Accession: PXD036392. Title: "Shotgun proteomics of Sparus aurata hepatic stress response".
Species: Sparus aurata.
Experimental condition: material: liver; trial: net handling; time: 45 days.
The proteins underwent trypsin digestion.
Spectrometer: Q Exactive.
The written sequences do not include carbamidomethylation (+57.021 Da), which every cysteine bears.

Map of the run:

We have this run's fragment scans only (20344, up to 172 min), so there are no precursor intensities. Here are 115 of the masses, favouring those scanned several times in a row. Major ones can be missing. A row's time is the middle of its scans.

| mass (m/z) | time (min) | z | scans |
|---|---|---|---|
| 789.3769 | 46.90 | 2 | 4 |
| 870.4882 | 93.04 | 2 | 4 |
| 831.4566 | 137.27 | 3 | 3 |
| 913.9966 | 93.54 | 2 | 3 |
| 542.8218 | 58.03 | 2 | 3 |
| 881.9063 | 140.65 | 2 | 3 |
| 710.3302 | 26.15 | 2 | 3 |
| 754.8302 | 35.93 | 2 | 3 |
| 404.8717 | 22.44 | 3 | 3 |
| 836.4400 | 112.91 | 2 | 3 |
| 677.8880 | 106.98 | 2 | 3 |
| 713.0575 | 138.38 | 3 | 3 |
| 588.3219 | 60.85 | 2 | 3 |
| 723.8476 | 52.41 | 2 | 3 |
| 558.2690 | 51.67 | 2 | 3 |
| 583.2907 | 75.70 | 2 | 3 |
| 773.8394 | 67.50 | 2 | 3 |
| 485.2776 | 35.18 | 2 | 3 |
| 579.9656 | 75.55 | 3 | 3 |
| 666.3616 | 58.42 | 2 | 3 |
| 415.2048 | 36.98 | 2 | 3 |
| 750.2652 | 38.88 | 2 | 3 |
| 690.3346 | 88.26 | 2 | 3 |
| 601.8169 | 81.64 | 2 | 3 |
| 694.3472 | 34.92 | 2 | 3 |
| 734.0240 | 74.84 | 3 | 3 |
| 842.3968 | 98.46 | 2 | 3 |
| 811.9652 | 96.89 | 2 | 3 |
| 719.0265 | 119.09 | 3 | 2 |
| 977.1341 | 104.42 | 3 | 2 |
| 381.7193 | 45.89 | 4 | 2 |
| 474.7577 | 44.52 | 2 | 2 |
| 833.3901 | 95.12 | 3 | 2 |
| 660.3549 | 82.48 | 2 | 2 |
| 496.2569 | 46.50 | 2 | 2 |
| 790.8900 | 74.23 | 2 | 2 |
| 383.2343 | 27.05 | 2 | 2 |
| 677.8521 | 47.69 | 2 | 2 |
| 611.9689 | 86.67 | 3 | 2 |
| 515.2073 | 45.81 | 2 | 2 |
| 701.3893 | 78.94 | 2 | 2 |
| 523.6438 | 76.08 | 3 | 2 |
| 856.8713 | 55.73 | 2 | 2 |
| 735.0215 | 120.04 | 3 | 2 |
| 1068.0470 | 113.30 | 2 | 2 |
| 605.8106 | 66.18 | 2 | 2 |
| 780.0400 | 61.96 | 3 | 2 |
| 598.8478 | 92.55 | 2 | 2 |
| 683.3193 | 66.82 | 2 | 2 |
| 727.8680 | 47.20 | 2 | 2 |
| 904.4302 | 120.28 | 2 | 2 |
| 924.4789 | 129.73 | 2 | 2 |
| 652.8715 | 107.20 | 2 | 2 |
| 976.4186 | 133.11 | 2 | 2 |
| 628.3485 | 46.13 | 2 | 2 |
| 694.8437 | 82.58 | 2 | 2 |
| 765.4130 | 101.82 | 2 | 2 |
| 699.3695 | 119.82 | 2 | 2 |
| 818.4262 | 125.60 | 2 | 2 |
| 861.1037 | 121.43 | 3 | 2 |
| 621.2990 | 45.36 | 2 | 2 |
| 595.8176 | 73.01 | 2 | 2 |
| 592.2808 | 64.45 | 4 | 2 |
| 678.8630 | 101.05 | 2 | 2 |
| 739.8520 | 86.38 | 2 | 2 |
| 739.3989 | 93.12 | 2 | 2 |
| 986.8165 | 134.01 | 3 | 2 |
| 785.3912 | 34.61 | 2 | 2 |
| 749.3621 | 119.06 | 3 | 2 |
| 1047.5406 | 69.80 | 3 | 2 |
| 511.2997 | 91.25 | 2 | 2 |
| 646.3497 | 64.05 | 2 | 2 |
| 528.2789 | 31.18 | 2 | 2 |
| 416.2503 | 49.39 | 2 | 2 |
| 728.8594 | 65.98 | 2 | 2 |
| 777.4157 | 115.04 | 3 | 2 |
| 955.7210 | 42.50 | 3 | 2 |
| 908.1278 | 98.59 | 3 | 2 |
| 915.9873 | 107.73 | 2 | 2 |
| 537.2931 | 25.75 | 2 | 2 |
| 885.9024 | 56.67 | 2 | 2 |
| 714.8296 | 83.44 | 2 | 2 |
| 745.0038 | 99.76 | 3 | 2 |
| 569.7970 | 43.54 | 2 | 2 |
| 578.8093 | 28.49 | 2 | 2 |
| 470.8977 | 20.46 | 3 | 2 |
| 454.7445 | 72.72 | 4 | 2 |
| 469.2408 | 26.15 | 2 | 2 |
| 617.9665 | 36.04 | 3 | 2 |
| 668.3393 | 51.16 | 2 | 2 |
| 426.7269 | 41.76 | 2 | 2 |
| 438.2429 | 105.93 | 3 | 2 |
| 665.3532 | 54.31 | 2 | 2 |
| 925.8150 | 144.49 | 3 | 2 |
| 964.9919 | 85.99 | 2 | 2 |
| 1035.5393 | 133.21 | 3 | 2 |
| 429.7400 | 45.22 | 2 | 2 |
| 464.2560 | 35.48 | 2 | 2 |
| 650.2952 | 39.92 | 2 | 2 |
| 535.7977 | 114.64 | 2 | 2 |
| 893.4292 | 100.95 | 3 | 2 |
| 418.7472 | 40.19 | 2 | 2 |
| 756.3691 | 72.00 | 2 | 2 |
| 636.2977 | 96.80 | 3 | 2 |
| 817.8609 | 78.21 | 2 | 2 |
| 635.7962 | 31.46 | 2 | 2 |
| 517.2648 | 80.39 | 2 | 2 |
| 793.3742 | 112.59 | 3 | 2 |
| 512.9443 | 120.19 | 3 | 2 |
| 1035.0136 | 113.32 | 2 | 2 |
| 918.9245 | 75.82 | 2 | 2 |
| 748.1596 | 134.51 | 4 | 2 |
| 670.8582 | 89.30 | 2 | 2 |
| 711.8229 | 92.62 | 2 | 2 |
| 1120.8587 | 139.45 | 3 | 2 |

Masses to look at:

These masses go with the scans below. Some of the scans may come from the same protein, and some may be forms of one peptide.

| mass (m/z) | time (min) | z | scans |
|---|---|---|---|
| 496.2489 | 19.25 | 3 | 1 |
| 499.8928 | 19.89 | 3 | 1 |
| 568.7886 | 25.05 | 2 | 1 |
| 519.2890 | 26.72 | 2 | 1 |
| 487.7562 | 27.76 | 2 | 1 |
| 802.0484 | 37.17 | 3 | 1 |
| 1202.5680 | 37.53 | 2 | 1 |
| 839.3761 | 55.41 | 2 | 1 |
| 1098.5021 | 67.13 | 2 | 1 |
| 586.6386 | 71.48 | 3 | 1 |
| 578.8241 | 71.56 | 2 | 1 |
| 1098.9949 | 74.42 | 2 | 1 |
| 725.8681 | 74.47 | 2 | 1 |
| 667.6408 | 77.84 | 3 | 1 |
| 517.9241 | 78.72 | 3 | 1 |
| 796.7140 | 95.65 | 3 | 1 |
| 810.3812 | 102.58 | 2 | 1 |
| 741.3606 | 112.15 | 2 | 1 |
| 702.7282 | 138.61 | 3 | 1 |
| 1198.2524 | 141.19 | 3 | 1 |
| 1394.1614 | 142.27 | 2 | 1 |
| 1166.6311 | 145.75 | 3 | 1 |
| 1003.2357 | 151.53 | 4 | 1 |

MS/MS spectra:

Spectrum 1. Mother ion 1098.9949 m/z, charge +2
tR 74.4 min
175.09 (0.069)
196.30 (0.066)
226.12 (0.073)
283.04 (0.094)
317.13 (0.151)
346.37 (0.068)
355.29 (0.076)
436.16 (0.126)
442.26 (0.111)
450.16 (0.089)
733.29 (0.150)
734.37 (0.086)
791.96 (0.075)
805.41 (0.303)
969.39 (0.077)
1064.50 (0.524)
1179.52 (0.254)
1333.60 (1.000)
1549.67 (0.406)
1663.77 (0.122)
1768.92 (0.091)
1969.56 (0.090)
Annotation:
317.13 → b3
436.16 → int GCFA
734.37 → y8
805.41 → y9
1064.50 → y12
1179.52 → y13
1333.60 → y15
1549.67 → y17
Peptide: VGCFALSEPGN(+0.98)GSDAGAASTTAR
Chance of being right: 0.90
Protein: Short-chain specific acyl-CoA dehydrogenase, mitochondrial (ACADS, A0A671XPE7)

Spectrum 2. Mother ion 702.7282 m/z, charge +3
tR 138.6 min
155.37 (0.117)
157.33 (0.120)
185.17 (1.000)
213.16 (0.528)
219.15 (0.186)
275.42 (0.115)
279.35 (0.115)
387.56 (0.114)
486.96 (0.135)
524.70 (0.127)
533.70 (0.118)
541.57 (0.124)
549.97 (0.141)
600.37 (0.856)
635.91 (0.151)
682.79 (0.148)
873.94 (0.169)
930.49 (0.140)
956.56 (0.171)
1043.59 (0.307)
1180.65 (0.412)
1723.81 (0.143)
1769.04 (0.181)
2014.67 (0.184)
Annotation:
185.17 → a2
213.16 → b2
600.37 → y6
956.56 → y9
1043.59 → y10
1180.65 → y11
Peptide: VLVSAEDVLHSWAVPSLGVK
Chance of being right: 0.90
Protein: Cytochrome c oxidase subunit 2 (CO2, A0A2D1CGF3)

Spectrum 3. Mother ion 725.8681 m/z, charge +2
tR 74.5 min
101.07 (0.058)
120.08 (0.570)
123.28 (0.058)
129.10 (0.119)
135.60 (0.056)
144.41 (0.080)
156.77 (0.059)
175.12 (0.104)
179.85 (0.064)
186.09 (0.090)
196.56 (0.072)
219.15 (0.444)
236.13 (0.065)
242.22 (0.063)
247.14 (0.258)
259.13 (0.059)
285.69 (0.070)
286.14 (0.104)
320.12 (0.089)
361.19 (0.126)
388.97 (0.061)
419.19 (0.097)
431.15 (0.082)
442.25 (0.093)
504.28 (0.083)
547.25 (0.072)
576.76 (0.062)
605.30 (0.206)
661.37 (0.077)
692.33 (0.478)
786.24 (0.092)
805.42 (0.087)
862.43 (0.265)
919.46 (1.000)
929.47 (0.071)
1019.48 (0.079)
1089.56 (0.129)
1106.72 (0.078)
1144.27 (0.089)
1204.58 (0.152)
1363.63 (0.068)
Annotation:
120.08 → immonium F
175.12 → y1
186.09 → int GGA
219.15 → a2
247.14 → b2
286.14 → int DGI
320.12 → int FDG
419.19 → b4
605.30 → y7
692.33 → y8
805.42 → y9
862.43 → y10
919.46 → y11
1089.56 → y13
1204.58 → y14
Peptide: VFDGIGGLSGGGATSR
Chance of being right: 0.99
Protein: Galactocerebrosidase (GALC, A0A671XEL4)

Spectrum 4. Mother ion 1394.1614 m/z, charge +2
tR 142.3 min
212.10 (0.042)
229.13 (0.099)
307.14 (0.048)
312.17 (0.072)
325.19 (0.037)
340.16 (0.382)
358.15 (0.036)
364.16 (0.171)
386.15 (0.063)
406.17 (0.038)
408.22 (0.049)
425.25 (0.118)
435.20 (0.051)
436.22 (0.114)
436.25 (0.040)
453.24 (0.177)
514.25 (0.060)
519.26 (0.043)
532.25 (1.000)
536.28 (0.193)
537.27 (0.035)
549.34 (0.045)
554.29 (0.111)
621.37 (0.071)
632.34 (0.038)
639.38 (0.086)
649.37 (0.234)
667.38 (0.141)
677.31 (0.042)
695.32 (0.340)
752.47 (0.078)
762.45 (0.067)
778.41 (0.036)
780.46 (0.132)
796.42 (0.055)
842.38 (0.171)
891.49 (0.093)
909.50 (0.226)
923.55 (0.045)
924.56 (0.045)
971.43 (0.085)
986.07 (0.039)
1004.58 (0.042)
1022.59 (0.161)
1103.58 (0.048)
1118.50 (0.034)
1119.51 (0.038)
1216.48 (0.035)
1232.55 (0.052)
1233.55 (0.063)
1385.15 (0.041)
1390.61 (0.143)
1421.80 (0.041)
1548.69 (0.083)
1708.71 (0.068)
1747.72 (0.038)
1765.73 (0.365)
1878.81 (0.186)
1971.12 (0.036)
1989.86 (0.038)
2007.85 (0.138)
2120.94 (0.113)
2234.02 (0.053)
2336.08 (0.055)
Annotation:
212.10 → b3
307.14 → y2
312.17 → a4
340.16 → b4
364.16 → y3
386.15 → int PAGC
425.25 → a5
435.20 → y4
436.22 → b5-NH3
453.24 → b5
532.25 → y5
536.28 → b6-H2O
554.29 → b6
639.38 → a7
649.37 → b7-H2O
667.38 → b7
695.32 → y6
752.47 → a8
762.45 → b8-H2O
780.46 → b8
842.38 → y7
891.49 → b9-H2O
909.50 → b9
971.43 → y8
1004.58 → b10-H2O
1022.59 → b10
1118.50 → y9
1119.51 → y9 isotope
1232.55 → y10
1233.55 → y10 isotope
1385.15 → precursor-H2O++
1390.61 → y12
1548.69 → y14
1708.71 → y15
1747.72 → y16-H2O
1765.73 → y16
1878.81 → y17
1989.86 → y18-H2O
2007.85 → y18
2120.94 → y19
2234.02 → y20
2336.08 → b22-NH3
Peptide: PGGQLTLLEIGCGTGTNFEFYPAGCK
Chance of being right: 0.99
Protein: Thiol methyltransferase 1A (TMT1A, A0A671XVH7)

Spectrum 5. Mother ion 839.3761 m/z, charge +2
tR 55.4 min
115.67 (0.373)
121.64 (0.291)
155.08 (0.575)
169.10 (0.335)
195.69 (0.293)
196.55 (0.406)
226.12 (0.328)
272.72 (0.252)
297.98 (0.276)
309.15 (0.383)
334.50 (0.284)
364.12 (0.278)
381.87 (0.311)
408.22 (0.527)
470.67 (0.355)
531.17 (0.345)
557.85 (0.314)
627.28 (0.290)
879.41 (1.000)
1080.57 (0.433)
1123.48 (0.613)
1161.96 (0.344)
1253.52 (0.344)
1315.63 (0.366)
Annotation:
155.08 → b2
226.12 → b3
309.15 → b4-H2O
408.22 → b5-H2O
879.41 → y7
1123.48 → y9
Peptide: GPATVEDEPTEFEEK
Chance of being right: 0.90
Protein: GIPC PDZ domain containing family, member 2 (GIPC2, A0A671VAG8)

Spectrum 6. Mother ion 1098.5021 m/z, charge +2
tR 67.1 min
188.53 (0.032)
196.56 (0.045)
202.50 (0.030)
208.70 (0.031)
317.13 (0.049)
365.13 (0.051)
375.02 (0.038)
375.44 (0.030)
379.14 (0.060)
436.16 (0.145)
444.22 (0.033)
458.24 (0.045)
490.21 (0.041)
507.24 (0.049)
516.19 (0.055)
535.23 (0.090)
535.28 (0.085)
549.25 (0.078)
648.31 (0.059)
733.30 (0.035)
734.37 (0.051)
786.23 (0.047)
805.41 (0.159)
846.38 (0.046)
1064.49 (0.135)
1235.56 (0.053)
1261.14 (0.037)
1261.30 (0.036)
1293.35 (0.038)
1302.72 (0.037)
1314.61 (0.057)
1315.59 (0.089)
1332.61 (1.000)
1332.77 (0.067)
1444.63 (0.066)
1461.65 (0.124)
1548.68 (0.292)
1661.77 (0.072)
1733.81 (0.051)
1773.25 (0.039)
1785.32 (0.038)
Against scan 1, the neutral mass is about 0.99 Da lighter. Shared peaks include scan 1's b3, y8, y9 and y12. Shifted by that mass: scan 1's y15 to 1332.61, y17 to 1548.68.
Annotation:
317.13 → b3
365.13 → int GCF
379.14 → int CFA
436.16 → int GCFA
507.24 → a5
535.23 → b5
535.28 → y5
648.31 → b6
734.37 → y8
805.41 → y9
846.38 → b8-H2O
1064.49 → y12
1235.56 → y14
1314.61 → y15-H2O
1315.59 → y15-NH3
1332.61 → y15
1461.65 → y16
1548.68 → y17
1661.77 → y18
Peptide: VGCFALSEPGNGSDAGAASTTAR
Chance of being right: 0.90
Protein: Short-chain specific acyl-CoA dehydrogenase, mitochondrial (ACADS, A0A671XPE7)

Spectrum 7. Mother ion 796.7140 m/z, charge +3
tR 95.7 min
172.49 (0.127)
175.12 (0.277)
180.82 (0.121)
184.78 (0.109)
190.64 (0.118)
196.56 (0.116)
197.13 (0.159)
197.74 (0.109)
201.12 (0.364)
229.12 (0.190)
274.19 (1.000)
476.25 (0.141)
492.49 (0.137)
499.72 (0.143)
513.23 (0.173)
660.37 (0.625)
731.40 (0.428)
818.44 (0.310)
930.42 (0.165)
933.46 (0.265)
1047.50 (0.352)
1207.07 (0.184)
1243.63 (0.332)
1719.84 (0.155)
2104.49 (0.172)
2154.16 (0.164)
Annotation:
175.12 → y1
197.13 → int PV
201.12 → a2
229.12 → b2
274.19 → y2
476.25 → y4
513.23 → int PVNDS
660.37 → y6
731.40 → y7
818.44 → y8
930.42 → b9
933.46 → y9
1047.50 → y10
1243.63 → y12
Peptide: DLSSDGNQLQSPVNDSAALSDVR
Chance of being right: 0.99
Protein: Cordon-bleu WH2 repeat protein like 1 (COBLL1, A0A671XJD6)

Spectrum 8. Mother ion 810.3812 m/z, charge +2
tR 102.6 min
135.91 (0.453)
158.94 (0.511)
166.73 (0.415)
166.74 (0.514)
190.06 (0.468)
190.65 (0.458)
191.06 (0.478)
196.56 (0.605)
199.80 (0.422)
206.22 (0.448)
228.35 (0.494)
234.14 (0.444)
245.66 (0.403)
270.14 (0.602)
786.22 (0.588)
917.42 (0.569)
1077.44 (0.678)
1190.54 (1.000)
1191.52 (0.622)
Annotation:
234.14 → y2
917.42 → y7
1077.44 → y8
1190.54 → y9
Peptide: AASTVLCNMFQYSK
Chance of being right: 0.90
Protein: Plakophilin 3b (LOC115579851, A0A671UC39)

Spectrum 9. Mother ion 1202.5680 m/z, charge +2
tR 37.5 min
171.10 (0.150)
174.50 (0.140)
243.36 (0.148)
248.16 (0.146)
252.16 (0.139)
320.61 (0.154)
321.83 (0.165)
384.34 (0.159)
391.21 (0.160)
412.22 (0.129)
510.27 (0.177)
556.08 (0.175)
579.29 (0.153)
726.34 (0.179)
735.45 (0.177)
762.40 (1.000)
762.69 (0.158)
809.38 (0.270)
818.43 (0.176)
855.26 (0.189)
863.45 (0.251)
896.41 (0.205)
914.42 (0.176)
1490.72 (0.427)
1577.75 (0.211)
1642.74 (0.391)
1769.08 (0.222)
Annotation:
248.16 → y2
391.21 → b4-H2O
510.27 → b5
579.29 → b6-H2O
726.34 → b7
762.40 → y8
809.38 → b8-H2O
863.45 → y9
896.41 → b9-H2O
914.42 → b9
1490.72 → y14
1577.75 → y15
1642.74 → b15
Peptide: ALSHTSETSPCQELTPSASATTK
Chance of being right: 0.90
Protein: Cordon-bleu WH2 repeat protein like 1 (COBLL1, A0A671XJD6)

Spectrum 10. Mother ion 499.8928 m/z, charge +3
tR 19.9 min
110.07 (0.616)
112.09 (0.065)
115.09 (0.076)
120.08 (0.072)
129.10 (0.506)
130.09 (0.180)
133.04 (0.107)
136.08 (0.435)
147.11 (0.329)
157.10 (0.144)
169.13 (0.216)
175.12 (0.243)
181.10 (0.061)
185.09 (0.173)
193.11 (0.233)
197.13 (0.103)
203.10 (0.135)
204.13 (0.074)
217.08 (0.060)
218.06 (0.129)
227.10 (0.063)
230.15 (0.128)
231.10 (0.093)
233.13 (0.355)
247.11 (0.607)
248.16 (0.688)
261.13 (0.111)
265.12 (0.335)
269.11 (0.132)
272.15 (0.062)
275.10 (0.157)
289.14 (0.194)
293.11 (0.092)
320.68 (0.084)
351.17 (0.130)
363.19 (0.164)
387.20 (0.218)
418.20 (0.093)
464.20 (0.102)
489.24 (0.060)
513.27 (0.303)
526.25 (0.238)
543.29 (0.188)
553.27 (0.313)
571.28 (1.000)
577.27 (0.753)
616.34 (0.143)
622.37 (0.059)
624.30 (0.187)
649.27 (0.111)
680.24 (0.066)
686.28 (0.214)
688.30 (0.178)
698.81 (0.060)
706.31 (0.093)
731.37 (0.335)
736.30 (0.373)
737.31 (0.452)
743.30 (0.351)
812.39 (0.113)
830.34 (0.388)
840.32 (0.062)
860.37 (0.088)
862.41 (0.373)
Annotation:
112.09 → immonium R-NH3
129.10 → y1-H2O
130.09 → y1-NH3
133.04 → immonium C(cam)
136.08 → immonium Y
147.11 → y1
203.10 → a2
230.15 → y2-H2O
231.10 → b2
248.16 → y2
363.19 → y3
387.20 → b3
464.20 → y8++
526.25 → y4
543.29 → a5
553.27 → b5-H2O
571.28 → b5
680.24 → int PSGCYD
686.28 → y5
698.81 → y12++
743.30 → y6
812.39 → b8
830.34 → y7
Peptide: TERPSPSGCYDTK
Chance of being right: 0.99
Protein: Phospholipase B-like (PLBD1, A0A671V976)

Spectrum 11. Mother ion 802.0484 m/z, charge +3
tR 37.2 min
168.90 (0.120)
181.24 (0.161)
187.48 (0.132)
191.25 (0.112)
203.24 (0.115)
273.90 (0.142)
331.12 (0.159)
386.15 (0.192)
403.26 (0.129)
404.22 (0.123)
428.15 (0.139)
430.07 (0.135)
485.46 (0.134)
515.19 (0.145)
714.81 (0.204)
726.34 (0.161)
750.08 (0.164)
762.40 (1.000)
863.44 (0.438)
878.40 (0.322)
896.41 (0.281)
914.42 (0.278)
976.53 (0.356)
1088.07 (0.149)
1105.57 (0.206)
Same neutral mass as scan 9, at another charge and at about the same time. The peaks in common include scan 9's b7, b9, y8 and y9.
Annotation:
386.15 → int PCQ
515.19 → int PCQE
714.81 → b13++
726.34 → b7
762.40 → y8
863.44 → y9
896.41 → b9-H2O
914.42 → b9
976.53 → y10
1105.57 → y11
Peptide: ALSHTSETSPCQELTPSASATTK
Chance of being right: 0.90
Protein: Cordon-bleu WH2 repeat protein like 1 (COBLL1, A0A671XJD6)

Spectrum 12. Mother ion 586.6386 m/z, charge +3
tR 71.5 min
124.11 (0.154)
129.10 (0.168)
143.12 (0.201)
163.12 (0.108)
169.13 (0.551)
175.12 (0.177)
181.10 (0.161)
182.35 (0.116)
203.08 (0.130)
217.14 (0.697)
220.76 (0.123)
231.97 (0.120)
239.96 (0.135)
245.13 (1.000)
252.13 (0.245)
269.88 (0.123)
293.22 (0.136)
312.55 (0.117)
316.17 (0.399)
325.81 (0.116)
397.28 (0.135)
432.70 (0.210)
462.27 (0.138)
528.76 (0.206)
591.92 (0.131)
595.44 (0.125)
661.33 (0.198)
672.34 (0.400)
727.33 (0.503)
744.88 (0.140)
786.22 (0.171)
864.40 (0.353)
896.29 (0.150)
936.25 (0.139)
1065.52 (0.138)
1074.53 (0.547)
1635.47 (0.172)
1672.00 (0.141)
Annotation:
175.12 → y1
203.08 → int MA
217.14 → a2
245.13 → b2
316.17 → b3
432.70 → y8++
528.76 → y10-H2O++
672.34 → y13++
727.33 → y7
864.40 → y8
1074.53 → y10
Peptide: IMAVPTAPLHSSGFSSR
Chance of being right: 0.90
Protein: Plakophilin 3b (LOC115579851, A0A671UC39)

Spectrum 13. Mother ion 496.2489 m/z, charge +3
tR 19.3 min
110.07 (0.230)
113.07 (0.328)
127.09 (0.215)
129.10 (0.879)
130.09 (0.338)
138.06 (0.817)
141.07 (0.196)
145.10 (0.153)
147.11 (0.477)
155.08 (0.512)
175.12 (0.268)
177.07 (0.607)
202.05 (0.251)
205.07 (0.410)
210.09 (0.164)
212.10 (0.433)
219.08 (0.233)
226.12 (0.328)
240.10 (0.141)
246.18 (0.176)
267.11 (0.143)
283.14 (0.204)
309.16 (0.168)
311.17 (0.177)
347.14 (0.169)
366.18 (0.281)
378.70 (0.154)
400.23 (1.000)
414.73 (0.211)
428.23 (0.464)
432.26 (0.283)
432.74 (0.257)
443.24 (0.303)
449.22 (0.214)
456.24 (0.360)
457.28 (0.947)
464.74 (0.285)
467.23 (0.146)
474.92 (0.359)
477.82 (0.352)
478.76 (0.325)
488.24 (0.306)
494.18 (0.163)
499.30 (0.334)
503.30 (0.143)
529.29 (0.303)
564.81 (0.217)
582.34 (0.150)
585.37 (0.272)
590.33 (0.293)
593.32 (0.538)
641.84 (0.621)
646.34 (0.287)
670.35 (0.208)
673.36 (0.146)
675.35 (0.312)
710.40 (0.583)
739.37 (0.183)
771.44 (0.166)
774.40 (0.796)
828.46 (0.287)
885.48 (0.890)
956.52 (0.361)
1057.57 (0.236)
Annotation:
129.10 → y1-H2O
130.09 → y1-NH3
141.07 → b2-CH4SO
147.11 → y1
177.07 → a2
205.07 → b2
212.10 → int GPG
226.12 → int PGA
246.18 → y2
283.14 → int GPGA
311.17 → int PNV
366.18 → b5-CH4SO
414.73 → y8++
428.23 → y14+++
443.24 → y9++
457.28 → y4
467.23 → b6-CH4SO
474.92 → precursor-CH4SO+++
478.76 → y10++
529.29 → y11++
564.81 → y12++
585.37 → y5
593.32 → y13++
641.84 → y14++
670.35 → y15++
771.44 → y7
828.46 → y8
885.48 → y9
956.52 → y10
1057.57 → y11
Peptide: M(+15.99)GPGATAGGGEKPNVK
Chance of being right: 0.99
Protein: RAB1A, member RAS oncogene family b (LOC115596778, A0A671UK56)

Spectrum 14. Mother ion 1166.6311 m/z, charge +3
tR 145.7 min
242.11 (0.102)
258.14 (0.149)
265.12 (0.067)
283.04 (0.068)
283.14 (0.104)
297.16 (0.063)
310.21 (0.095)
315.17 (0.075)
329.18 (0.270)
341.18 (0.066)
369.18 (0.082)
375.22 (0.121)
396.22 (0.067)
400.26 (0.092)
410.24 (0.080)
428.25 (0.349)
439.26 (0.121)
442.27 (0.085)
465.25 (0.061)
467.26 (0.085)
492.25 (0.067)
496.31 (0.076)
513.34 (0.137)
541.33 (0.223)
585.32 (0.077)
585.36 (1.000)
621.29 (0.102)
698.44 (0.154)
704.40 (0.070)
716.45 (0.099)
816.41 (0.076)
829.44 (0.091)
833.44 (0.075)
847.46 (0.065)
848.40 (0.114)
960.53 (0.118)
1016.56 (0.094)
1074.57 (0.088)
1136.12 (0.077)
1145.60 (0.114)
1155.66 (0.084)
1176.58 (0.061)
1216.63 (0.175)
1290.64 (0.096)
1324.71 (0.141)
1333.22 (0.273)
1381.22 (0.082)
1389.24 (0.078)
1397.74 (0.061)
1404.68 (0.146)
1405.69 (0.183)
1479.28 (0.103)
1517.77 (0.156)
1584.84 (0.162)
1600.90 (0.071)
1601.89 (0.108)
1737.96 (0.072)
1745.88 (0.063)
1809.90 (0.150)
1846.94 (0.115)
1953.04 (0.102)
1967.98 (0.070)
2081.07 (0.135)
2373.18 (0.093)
Annotation:
258.14 → y2-H2O
283.14 → int PQG
297.16 → int VTN-H2O
310.21 → int PLV
315.17 → int VTN
329.18 → int TNI
375.22 → y3
396.22 → int PQGI
400.26 → a4
410.24 → b4-H2O
428.25 → b4
439.26 → int PLVE
467.26 → int PQGIA
492.25 → int TNIY
513.34 → a5
541.33 → b5
585.36 → y5
698.44 → y6
704.40 → b6
816.41 → b7-NH3
833.44 → b7
1155.66 → y10
1324.71 → y24-NH3++
1333.22 → y24++
1389.24 → y25-NH3++
1397.74 → y25++
1479.28 → y26++
1600.90 → y14
1601.89 → y14 isotope
1737.96 → y15
1953.04 → y17
Peptide: IVTNIYEPQGIAFVNTHANFLTNELLPLVEK
Chance of being right: 0.90
Protein: Inter-alpha-trypsin inhibitor heavy chain H3 (ITIH3, A0A671VC43)

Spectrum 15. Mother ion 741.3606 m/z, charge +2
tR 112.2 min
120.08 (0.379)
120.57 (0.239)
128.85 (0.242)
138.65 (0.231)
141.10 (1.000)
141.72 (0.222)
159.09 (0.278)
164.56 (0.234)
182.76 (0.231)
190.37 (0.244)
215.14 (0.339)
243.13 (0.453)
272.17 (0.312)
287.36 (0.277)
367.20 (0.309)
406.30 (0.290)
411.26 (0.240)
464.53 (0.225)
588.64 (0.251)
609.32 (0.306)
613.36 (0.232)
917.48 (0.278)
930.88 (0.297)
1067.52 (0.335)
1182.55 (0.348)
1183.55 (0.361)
Annotation:
159.09 → immonium W
272.17 → a2
367.20 → y3
609.32 → y5
1067.52 → y9
1182.55 → y10
1183.55 → y10 isotope
Peptide: IWDSEELLEGYK
Chance of being right: 0.90
Protein: Asparagine--tRNA ligase, cytoplasmic (NARS1, A0A671V3Q9)

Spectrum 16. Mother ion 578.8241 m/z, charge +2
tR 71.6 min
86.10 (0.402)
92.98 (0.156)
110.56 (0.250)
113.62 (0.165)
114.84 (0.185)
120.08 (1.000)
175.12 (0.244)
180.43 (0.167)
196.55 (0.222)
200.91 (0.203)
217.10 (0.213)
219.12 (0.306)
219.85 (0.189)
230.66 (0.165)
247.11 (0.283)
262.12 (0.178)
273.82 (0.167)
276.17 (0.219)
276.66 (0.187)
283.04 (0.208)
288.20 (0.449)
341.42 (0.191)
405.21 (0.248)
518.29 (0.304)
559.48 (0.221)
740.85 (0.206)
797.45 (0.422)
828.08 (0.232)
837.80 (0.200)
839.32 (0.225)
Annotation:
86.10 → immonium L/I
175.12 → y1
219.12 → a2
247.11 → b2
288.20 → y2
797.45 → y7
Peptide: M(+15.99)VIPVESPIR
Chance of being right: 0.90
Protein: Cytochrome c oxidase subunit 2 (CO2, A0A2D1CGF3)

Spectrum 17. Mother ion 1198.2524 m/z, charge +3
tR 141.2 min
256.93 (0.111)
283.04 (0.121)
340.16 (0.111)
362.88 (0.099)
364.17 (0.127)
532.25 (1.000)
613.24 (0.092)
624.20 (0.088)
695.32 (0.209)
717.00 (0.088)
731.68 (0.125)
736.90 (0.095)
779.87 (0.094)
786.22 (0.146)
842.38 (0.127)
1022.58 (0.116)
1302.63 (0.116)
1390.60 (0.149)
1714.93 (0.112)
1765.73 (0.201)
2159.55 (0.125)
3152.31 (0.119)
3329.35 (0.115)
Compared with scan 4, this peptide measures about 805.43 Da heavier. The peaks in common include that scan's y3, y5, y6, y7, y12 and y16. Shifted by that mass: scan 4's b9 to 1714.93 (b16 here).
Annotation:
340.16 → int PGGQ
364.17 → y3
532.25 → y5
695.32 → y6
736.90 → b14++
842.38 → y7
1390.60 → y12
1714.93 → b16
1765.73 → y16
Peptide: SLTQFTKPGGQLTLLEIGCGTGTNFEFYPAGCK
Chance of being right: 0.90
Protein: Thiol methyltransferase 1A (TMT1A, A0A671XVH7)

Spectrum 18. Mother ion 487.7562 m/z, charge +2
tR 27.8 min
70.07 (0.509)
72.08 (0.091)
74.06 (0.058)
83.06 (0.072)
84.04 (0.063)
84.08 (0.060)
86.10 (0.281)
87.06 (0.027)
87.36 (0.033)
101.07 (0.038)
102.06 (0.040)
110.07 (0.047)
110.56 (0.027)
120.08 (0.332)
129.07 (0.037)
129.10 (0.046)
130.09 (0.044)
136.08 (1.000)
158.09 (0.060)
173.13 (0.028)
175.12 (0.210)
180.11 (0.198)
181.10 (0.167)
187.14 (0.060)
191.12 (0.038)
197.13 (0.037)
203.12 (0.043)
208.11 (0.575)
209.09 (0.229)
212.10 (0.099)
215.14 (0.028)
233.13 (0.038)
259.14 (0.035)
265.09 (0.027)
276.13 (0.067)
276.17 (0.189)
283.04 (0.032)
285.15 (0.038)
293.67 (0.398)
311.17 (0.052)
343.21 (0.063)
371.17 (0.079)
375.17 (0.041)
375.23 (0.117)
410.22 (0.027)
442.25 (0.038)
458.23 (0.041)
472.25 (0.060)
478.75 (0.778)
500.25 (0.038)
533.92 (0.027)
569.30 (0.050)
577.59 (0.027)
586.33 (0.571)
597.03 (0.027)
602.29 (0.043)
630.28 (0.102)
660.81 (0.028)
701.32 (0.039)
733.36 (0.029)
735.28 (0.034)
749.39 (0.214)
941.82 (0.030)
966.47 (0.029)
Annotation:
70.07 → immonium P
72.08 → immonium V
74.06 → immonium T
84.04 → immonium Q-NH3
87.06 → immonium N
101.07 → a1
136.08 → immonium Y
158.09 → y1-NH3
175.12 → y1
208.11 → b2-H2O
209.09 → b2-NH3
212.10 → int PN
259.14 → y2-NH3
276.17 → y2
285.15 → y5-NH3++
293.67 → y5++
311.17 → int PNV
371.17 → b3-H2O
375.17 → int YPN
375.23 → y3
472.25 → y4-NH3
478.75 → precursor-H2O++
569.30 → y5-NH3
586.33 → y5
749.39 → y6
Peptide: QPYPNVTR
Chance of being right: 0.99
Protein: Eukaryotic translation elongation factor 1 gamma (EEF1G, A0A671VRJ6)

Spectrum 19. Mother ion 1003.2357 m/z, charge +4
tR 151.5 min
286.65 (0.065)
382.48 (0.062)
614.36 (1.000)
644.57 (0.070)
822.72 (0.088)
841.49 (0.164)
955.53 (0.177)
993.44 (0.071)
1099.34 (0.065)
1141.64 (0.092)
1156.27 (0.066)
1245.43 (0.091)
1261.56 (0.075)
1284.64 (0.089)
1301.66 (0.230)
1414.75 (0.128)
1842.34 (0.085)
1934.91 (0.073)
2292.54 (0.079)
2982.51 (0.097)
Annotation:
614.36 → y5
841.49 → y7
955.53 → y8
993.44 → b10
1141.64 → y10
1284.64 → y11-NH3
1301.66 → y11
1414.75 → y12
Peptide: FVVASGEDMGSVEDESVDAVVCTLVLCSVNNIPQTLR
Chance of being right: 0.60
Protein: Thiol methyltransferase 1A (TMT1A, A0A671XVH7), if the peptide is right

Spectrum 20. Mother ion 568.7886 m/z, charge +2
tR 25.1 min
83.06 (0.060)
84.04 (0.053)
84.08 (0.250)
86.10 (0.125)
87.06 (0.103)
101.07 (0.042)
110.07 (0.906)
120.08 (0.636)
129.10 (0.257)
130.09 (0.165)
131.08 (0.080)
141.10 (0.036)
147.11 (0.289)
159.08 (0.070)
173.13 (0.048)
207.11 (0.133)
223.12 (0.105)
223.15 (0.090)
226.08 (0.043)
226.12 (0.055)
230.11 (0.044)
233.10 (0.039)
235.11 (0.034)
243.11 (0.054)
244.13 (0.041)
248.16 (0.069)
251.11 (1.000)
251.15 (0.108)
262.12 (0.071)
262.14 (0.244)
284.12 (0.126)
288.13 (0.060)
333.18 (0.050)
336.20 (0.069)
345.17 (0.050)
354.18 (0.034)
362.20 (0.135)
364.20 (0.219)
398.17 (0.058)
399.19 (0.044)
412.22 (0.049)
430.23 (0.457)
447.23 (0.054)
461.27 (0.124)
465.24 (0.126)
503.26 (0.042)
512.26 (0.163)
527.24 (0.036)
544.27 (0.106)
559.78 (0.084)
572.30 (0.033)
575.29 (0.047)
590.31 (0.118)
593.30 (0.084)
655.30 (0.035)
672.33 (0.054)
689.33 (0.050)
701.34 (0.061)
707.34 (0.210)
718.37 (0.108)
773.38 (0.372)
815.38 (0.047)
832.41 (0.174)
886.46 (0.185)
Annotation:
84.04 → immonium Q-NH3
84.08 → immonium K-NH3
86.10 → immonium L/I
87.06 → immonium N
101.07 → immonium Q
110.07 → immonium H
129.10 → y1-H2O
130.09 → y1-NH3
147.11 → y1
223.12 → a2
223.15 → int HL-CO
230.11 → int TQ
233.10 → b2-H2O
243.11 → int QN
244.13 → y2-H2O
251.11 → b2
251.15 → int HL
262.14 → y2
284.12 → int PAD
333.18 → y3
336.20 → a3
345.17 → b6-H2O++
354.18 → b6++
364.20 → b3
398.17 → int NPAD
412.22 → y4-H2O
430.23 → y4
447.23 → b4-H2O
465.24 → b4
503.26 → y9-H2O++
512.26 → y9++
527.24 → y5-NH3
544.27 → y5
559.78 → precursor-H2O++
575.29 → b5-H2O
593.30 → b5
655.30 → y6-NH3
672.33 → y6
689.33 → b6-H2O
707.34 → b6
773.38 → y7
886.46 → y8
Peptide: (+42.01)-AHLTQNPADK
Chance of being right: 0.99
Protein: Signal recognition particle 19 kDa protein (srp19, A0A671UL19)

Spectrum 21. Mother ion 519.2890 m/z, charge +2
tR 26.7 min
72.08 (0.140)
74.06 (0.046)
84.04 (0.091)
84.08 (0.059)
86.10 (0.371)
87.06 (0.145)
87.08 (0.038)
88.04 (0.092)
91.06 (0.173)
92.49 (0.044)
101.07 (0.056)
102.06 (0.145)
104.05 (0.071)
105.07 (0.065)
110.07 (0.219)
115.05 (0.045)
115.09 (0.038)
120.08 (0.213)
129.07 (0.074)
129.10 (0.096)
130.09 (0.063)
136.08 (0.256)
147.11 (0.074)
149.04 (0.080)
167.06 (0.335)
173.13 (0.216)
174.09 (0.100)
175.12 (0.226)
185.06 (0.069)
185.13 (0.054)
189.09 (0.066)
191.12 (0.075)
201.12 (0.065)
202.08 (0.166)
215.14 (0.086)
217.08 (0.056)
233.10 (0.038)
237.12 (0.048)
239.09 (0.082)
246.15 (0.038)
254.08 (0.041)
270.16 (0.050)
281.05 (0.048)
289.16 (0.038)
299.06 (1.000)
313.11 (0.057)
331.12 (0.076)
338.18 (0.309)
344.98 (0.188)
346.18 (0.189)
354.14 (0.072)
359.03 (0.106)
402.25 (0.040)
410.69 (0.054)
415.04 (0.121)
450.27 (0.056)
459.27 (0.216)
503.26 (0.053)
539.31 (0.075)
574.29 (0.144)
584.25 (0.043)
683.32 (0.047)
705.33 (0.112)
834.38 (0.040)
Annotation: nothing assigned
Peptide: none found
Some peaks fit a peptide that may have been co-isolated: NSEMDIGNR/2 at m/z 518.23, with y1 175.12, b2 202.08, y2 289.16, b3 331.12, y3 346.18, y4 459.27, y5 574.29, y6 705.33, y7 834.38

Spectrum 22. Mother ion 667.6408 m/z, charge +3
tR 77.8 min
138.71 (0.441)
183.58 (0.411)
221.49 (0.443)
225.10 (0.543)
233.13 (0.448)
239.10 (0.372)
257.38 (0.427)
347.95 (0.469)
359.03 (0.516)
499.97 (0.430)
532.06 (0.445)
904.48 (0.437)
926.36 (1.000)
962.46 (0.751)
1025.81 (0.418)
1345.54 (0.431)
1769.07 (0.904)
Annotation:
225.10 → b2
926.36 → b7
962.46 → y7
Peptide: SHWQEEELPYQYTYK
Chance of being right: 0.60
Protein: Plakophilin 3b (LOC115579851, A0A671UC39), if the peptide is right

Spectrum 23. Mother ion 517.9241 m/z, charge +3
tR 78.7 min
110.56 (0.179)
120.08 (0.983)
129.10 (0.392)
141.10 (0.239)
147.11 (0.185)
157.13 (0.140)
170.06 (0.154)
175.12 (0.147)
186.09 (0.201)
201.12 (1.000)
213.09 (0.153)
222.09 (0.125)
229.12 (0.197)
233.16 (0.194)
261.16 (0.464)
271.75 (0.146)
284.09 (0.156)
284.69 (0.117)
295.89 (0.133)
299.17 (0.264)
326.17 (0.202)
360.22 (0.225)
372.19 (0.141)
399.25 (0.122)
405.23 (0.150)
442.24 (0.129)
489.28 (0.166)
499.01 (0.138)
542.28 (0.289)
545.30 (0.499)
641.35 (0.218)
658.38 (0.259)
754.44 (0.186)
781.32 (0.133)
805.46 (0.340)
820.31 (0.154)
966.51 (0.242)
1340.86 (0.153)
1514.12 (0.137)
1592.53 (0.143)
Annotation:
175.12 → y1
186.09 → b2
284.09 → b3-NH3
405.23 → y3
542.28 → y4
641.35 → y5
754.44 → y6
966.51 → y8
Peptide: QGDEGVPDLVHVMR
Chance of being right: 0.99
Protein: Protein phosphatase 1A (PPM1A, A0A671WF98)

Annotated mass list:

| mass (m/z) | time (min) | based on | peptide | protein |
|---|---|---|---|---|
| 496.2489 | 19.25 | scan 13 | M(+15.99)GPGATAGGGEKPNVK | RAB1A, member RAS oncogene family b (A0A671UK56) |
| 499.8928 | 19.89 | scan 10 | TERPSPSGCYDTK | PLBD1 |
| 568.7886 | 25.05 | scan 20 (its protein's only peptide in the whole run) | (+42.01)-AHLTQNPADK | srp19 (rests on one peptide) |
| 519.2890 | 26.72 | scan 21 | unlabelled | - |
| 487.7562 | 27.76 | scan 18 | QPYPNVTR | EEF1G |
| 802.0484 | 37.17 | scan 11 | ALSHTSETSPCQELTPSASATTK | COBLL1 |
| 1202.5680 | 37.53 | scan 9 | ALSHTSETSPCQELTPSASATTK | COBLL1 |
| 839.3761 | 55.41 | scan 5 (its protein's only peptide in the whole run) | GPATVEDEPTEFEEK | GIPC2 (rests on one peptide) |
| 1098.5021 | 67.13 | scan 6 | VGCFALSEPGNGSDAGAASTTAR | ACADS |
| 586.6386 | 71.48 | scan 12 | IMAVPTAPLHSSGFSSR | Plakophilin 3b (A0A671UC39) |
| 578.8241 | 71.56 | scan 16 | M(+15.99)VIPVESPIR | CO2 |
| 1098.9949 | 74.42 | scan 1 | VGCFALSEPGN(+0.98)GSDAGAASTTAR | ACADS |
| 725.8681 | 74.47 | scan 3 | VFDGIGGLSGGGATSR | GALC |
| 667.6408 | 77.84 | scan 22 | SHWQEEELPYQYTYK (uncertain) | Plakophilin 3b (A0A671UC39), if the peptide is right |
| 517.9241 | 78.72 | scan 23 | QGDEGVPDLVHVMR | PPM1A |
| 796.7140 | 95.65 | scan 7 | DLSSDGNQLQSPVNDSAALSDVR | COBLL1 |
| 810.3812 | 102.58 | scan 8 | AASTVLCNMFQYSK | Plakophilin 3b (A0A671UC39) |
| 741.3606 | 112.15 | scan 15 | IWDSEELLEGYK | NARS1 |
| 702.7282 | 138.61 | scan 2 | VLVSAEDVLHSWAVPSLGVK | CO2 |
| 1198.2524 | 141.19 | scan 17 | SLTQFTKPGGQLTLLEIGCGTGTNFEFYPAGCK | TMT1A |
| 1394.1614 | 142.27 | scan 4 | PGGQLTLLEIGCGTGTNFEFYPAGCK | TMT1A |
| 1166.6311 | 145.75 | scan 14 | IVTNIYEPQGIAFVNTHANFLTNELLPLVEK | ITIH3 |
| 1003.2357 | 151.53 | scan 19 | FVVASGEDMGSVEDESVDAVVCTLVLCSVNNIPQTLR (uncertain) | TMT1A, if the peptide is right |

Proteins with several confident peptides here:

- Scans 2 and 16: 2 peptides of Cytochrome c oxidase subunit 2 (CO2, A0A2D1CGF3). These scans cover residues 142-171 of its 232 residues.
- Scans 4 and 17: 2 peptides of Thiol methyltransferase 1A (TMT1A, A0A671XVH7). These scans cover residues 60-92 of its 242 residues. Scan 19 may belong here too.
- Scans 7, 9 and 11: 2 peptides of Cordon-bleu WH2 repeat protein like 1 (COBLL1, A0A671XJD6). These scans cover residues 489-511 and 655-677 of its 1053 residues.
- Scans 8 and 12: 2 peptides of Plakophilin 3b (LOC115579851, A0A671UC39). These scans cover residues 97-113 and 746-759 of its 779 residues. Scan 22 may belong here too.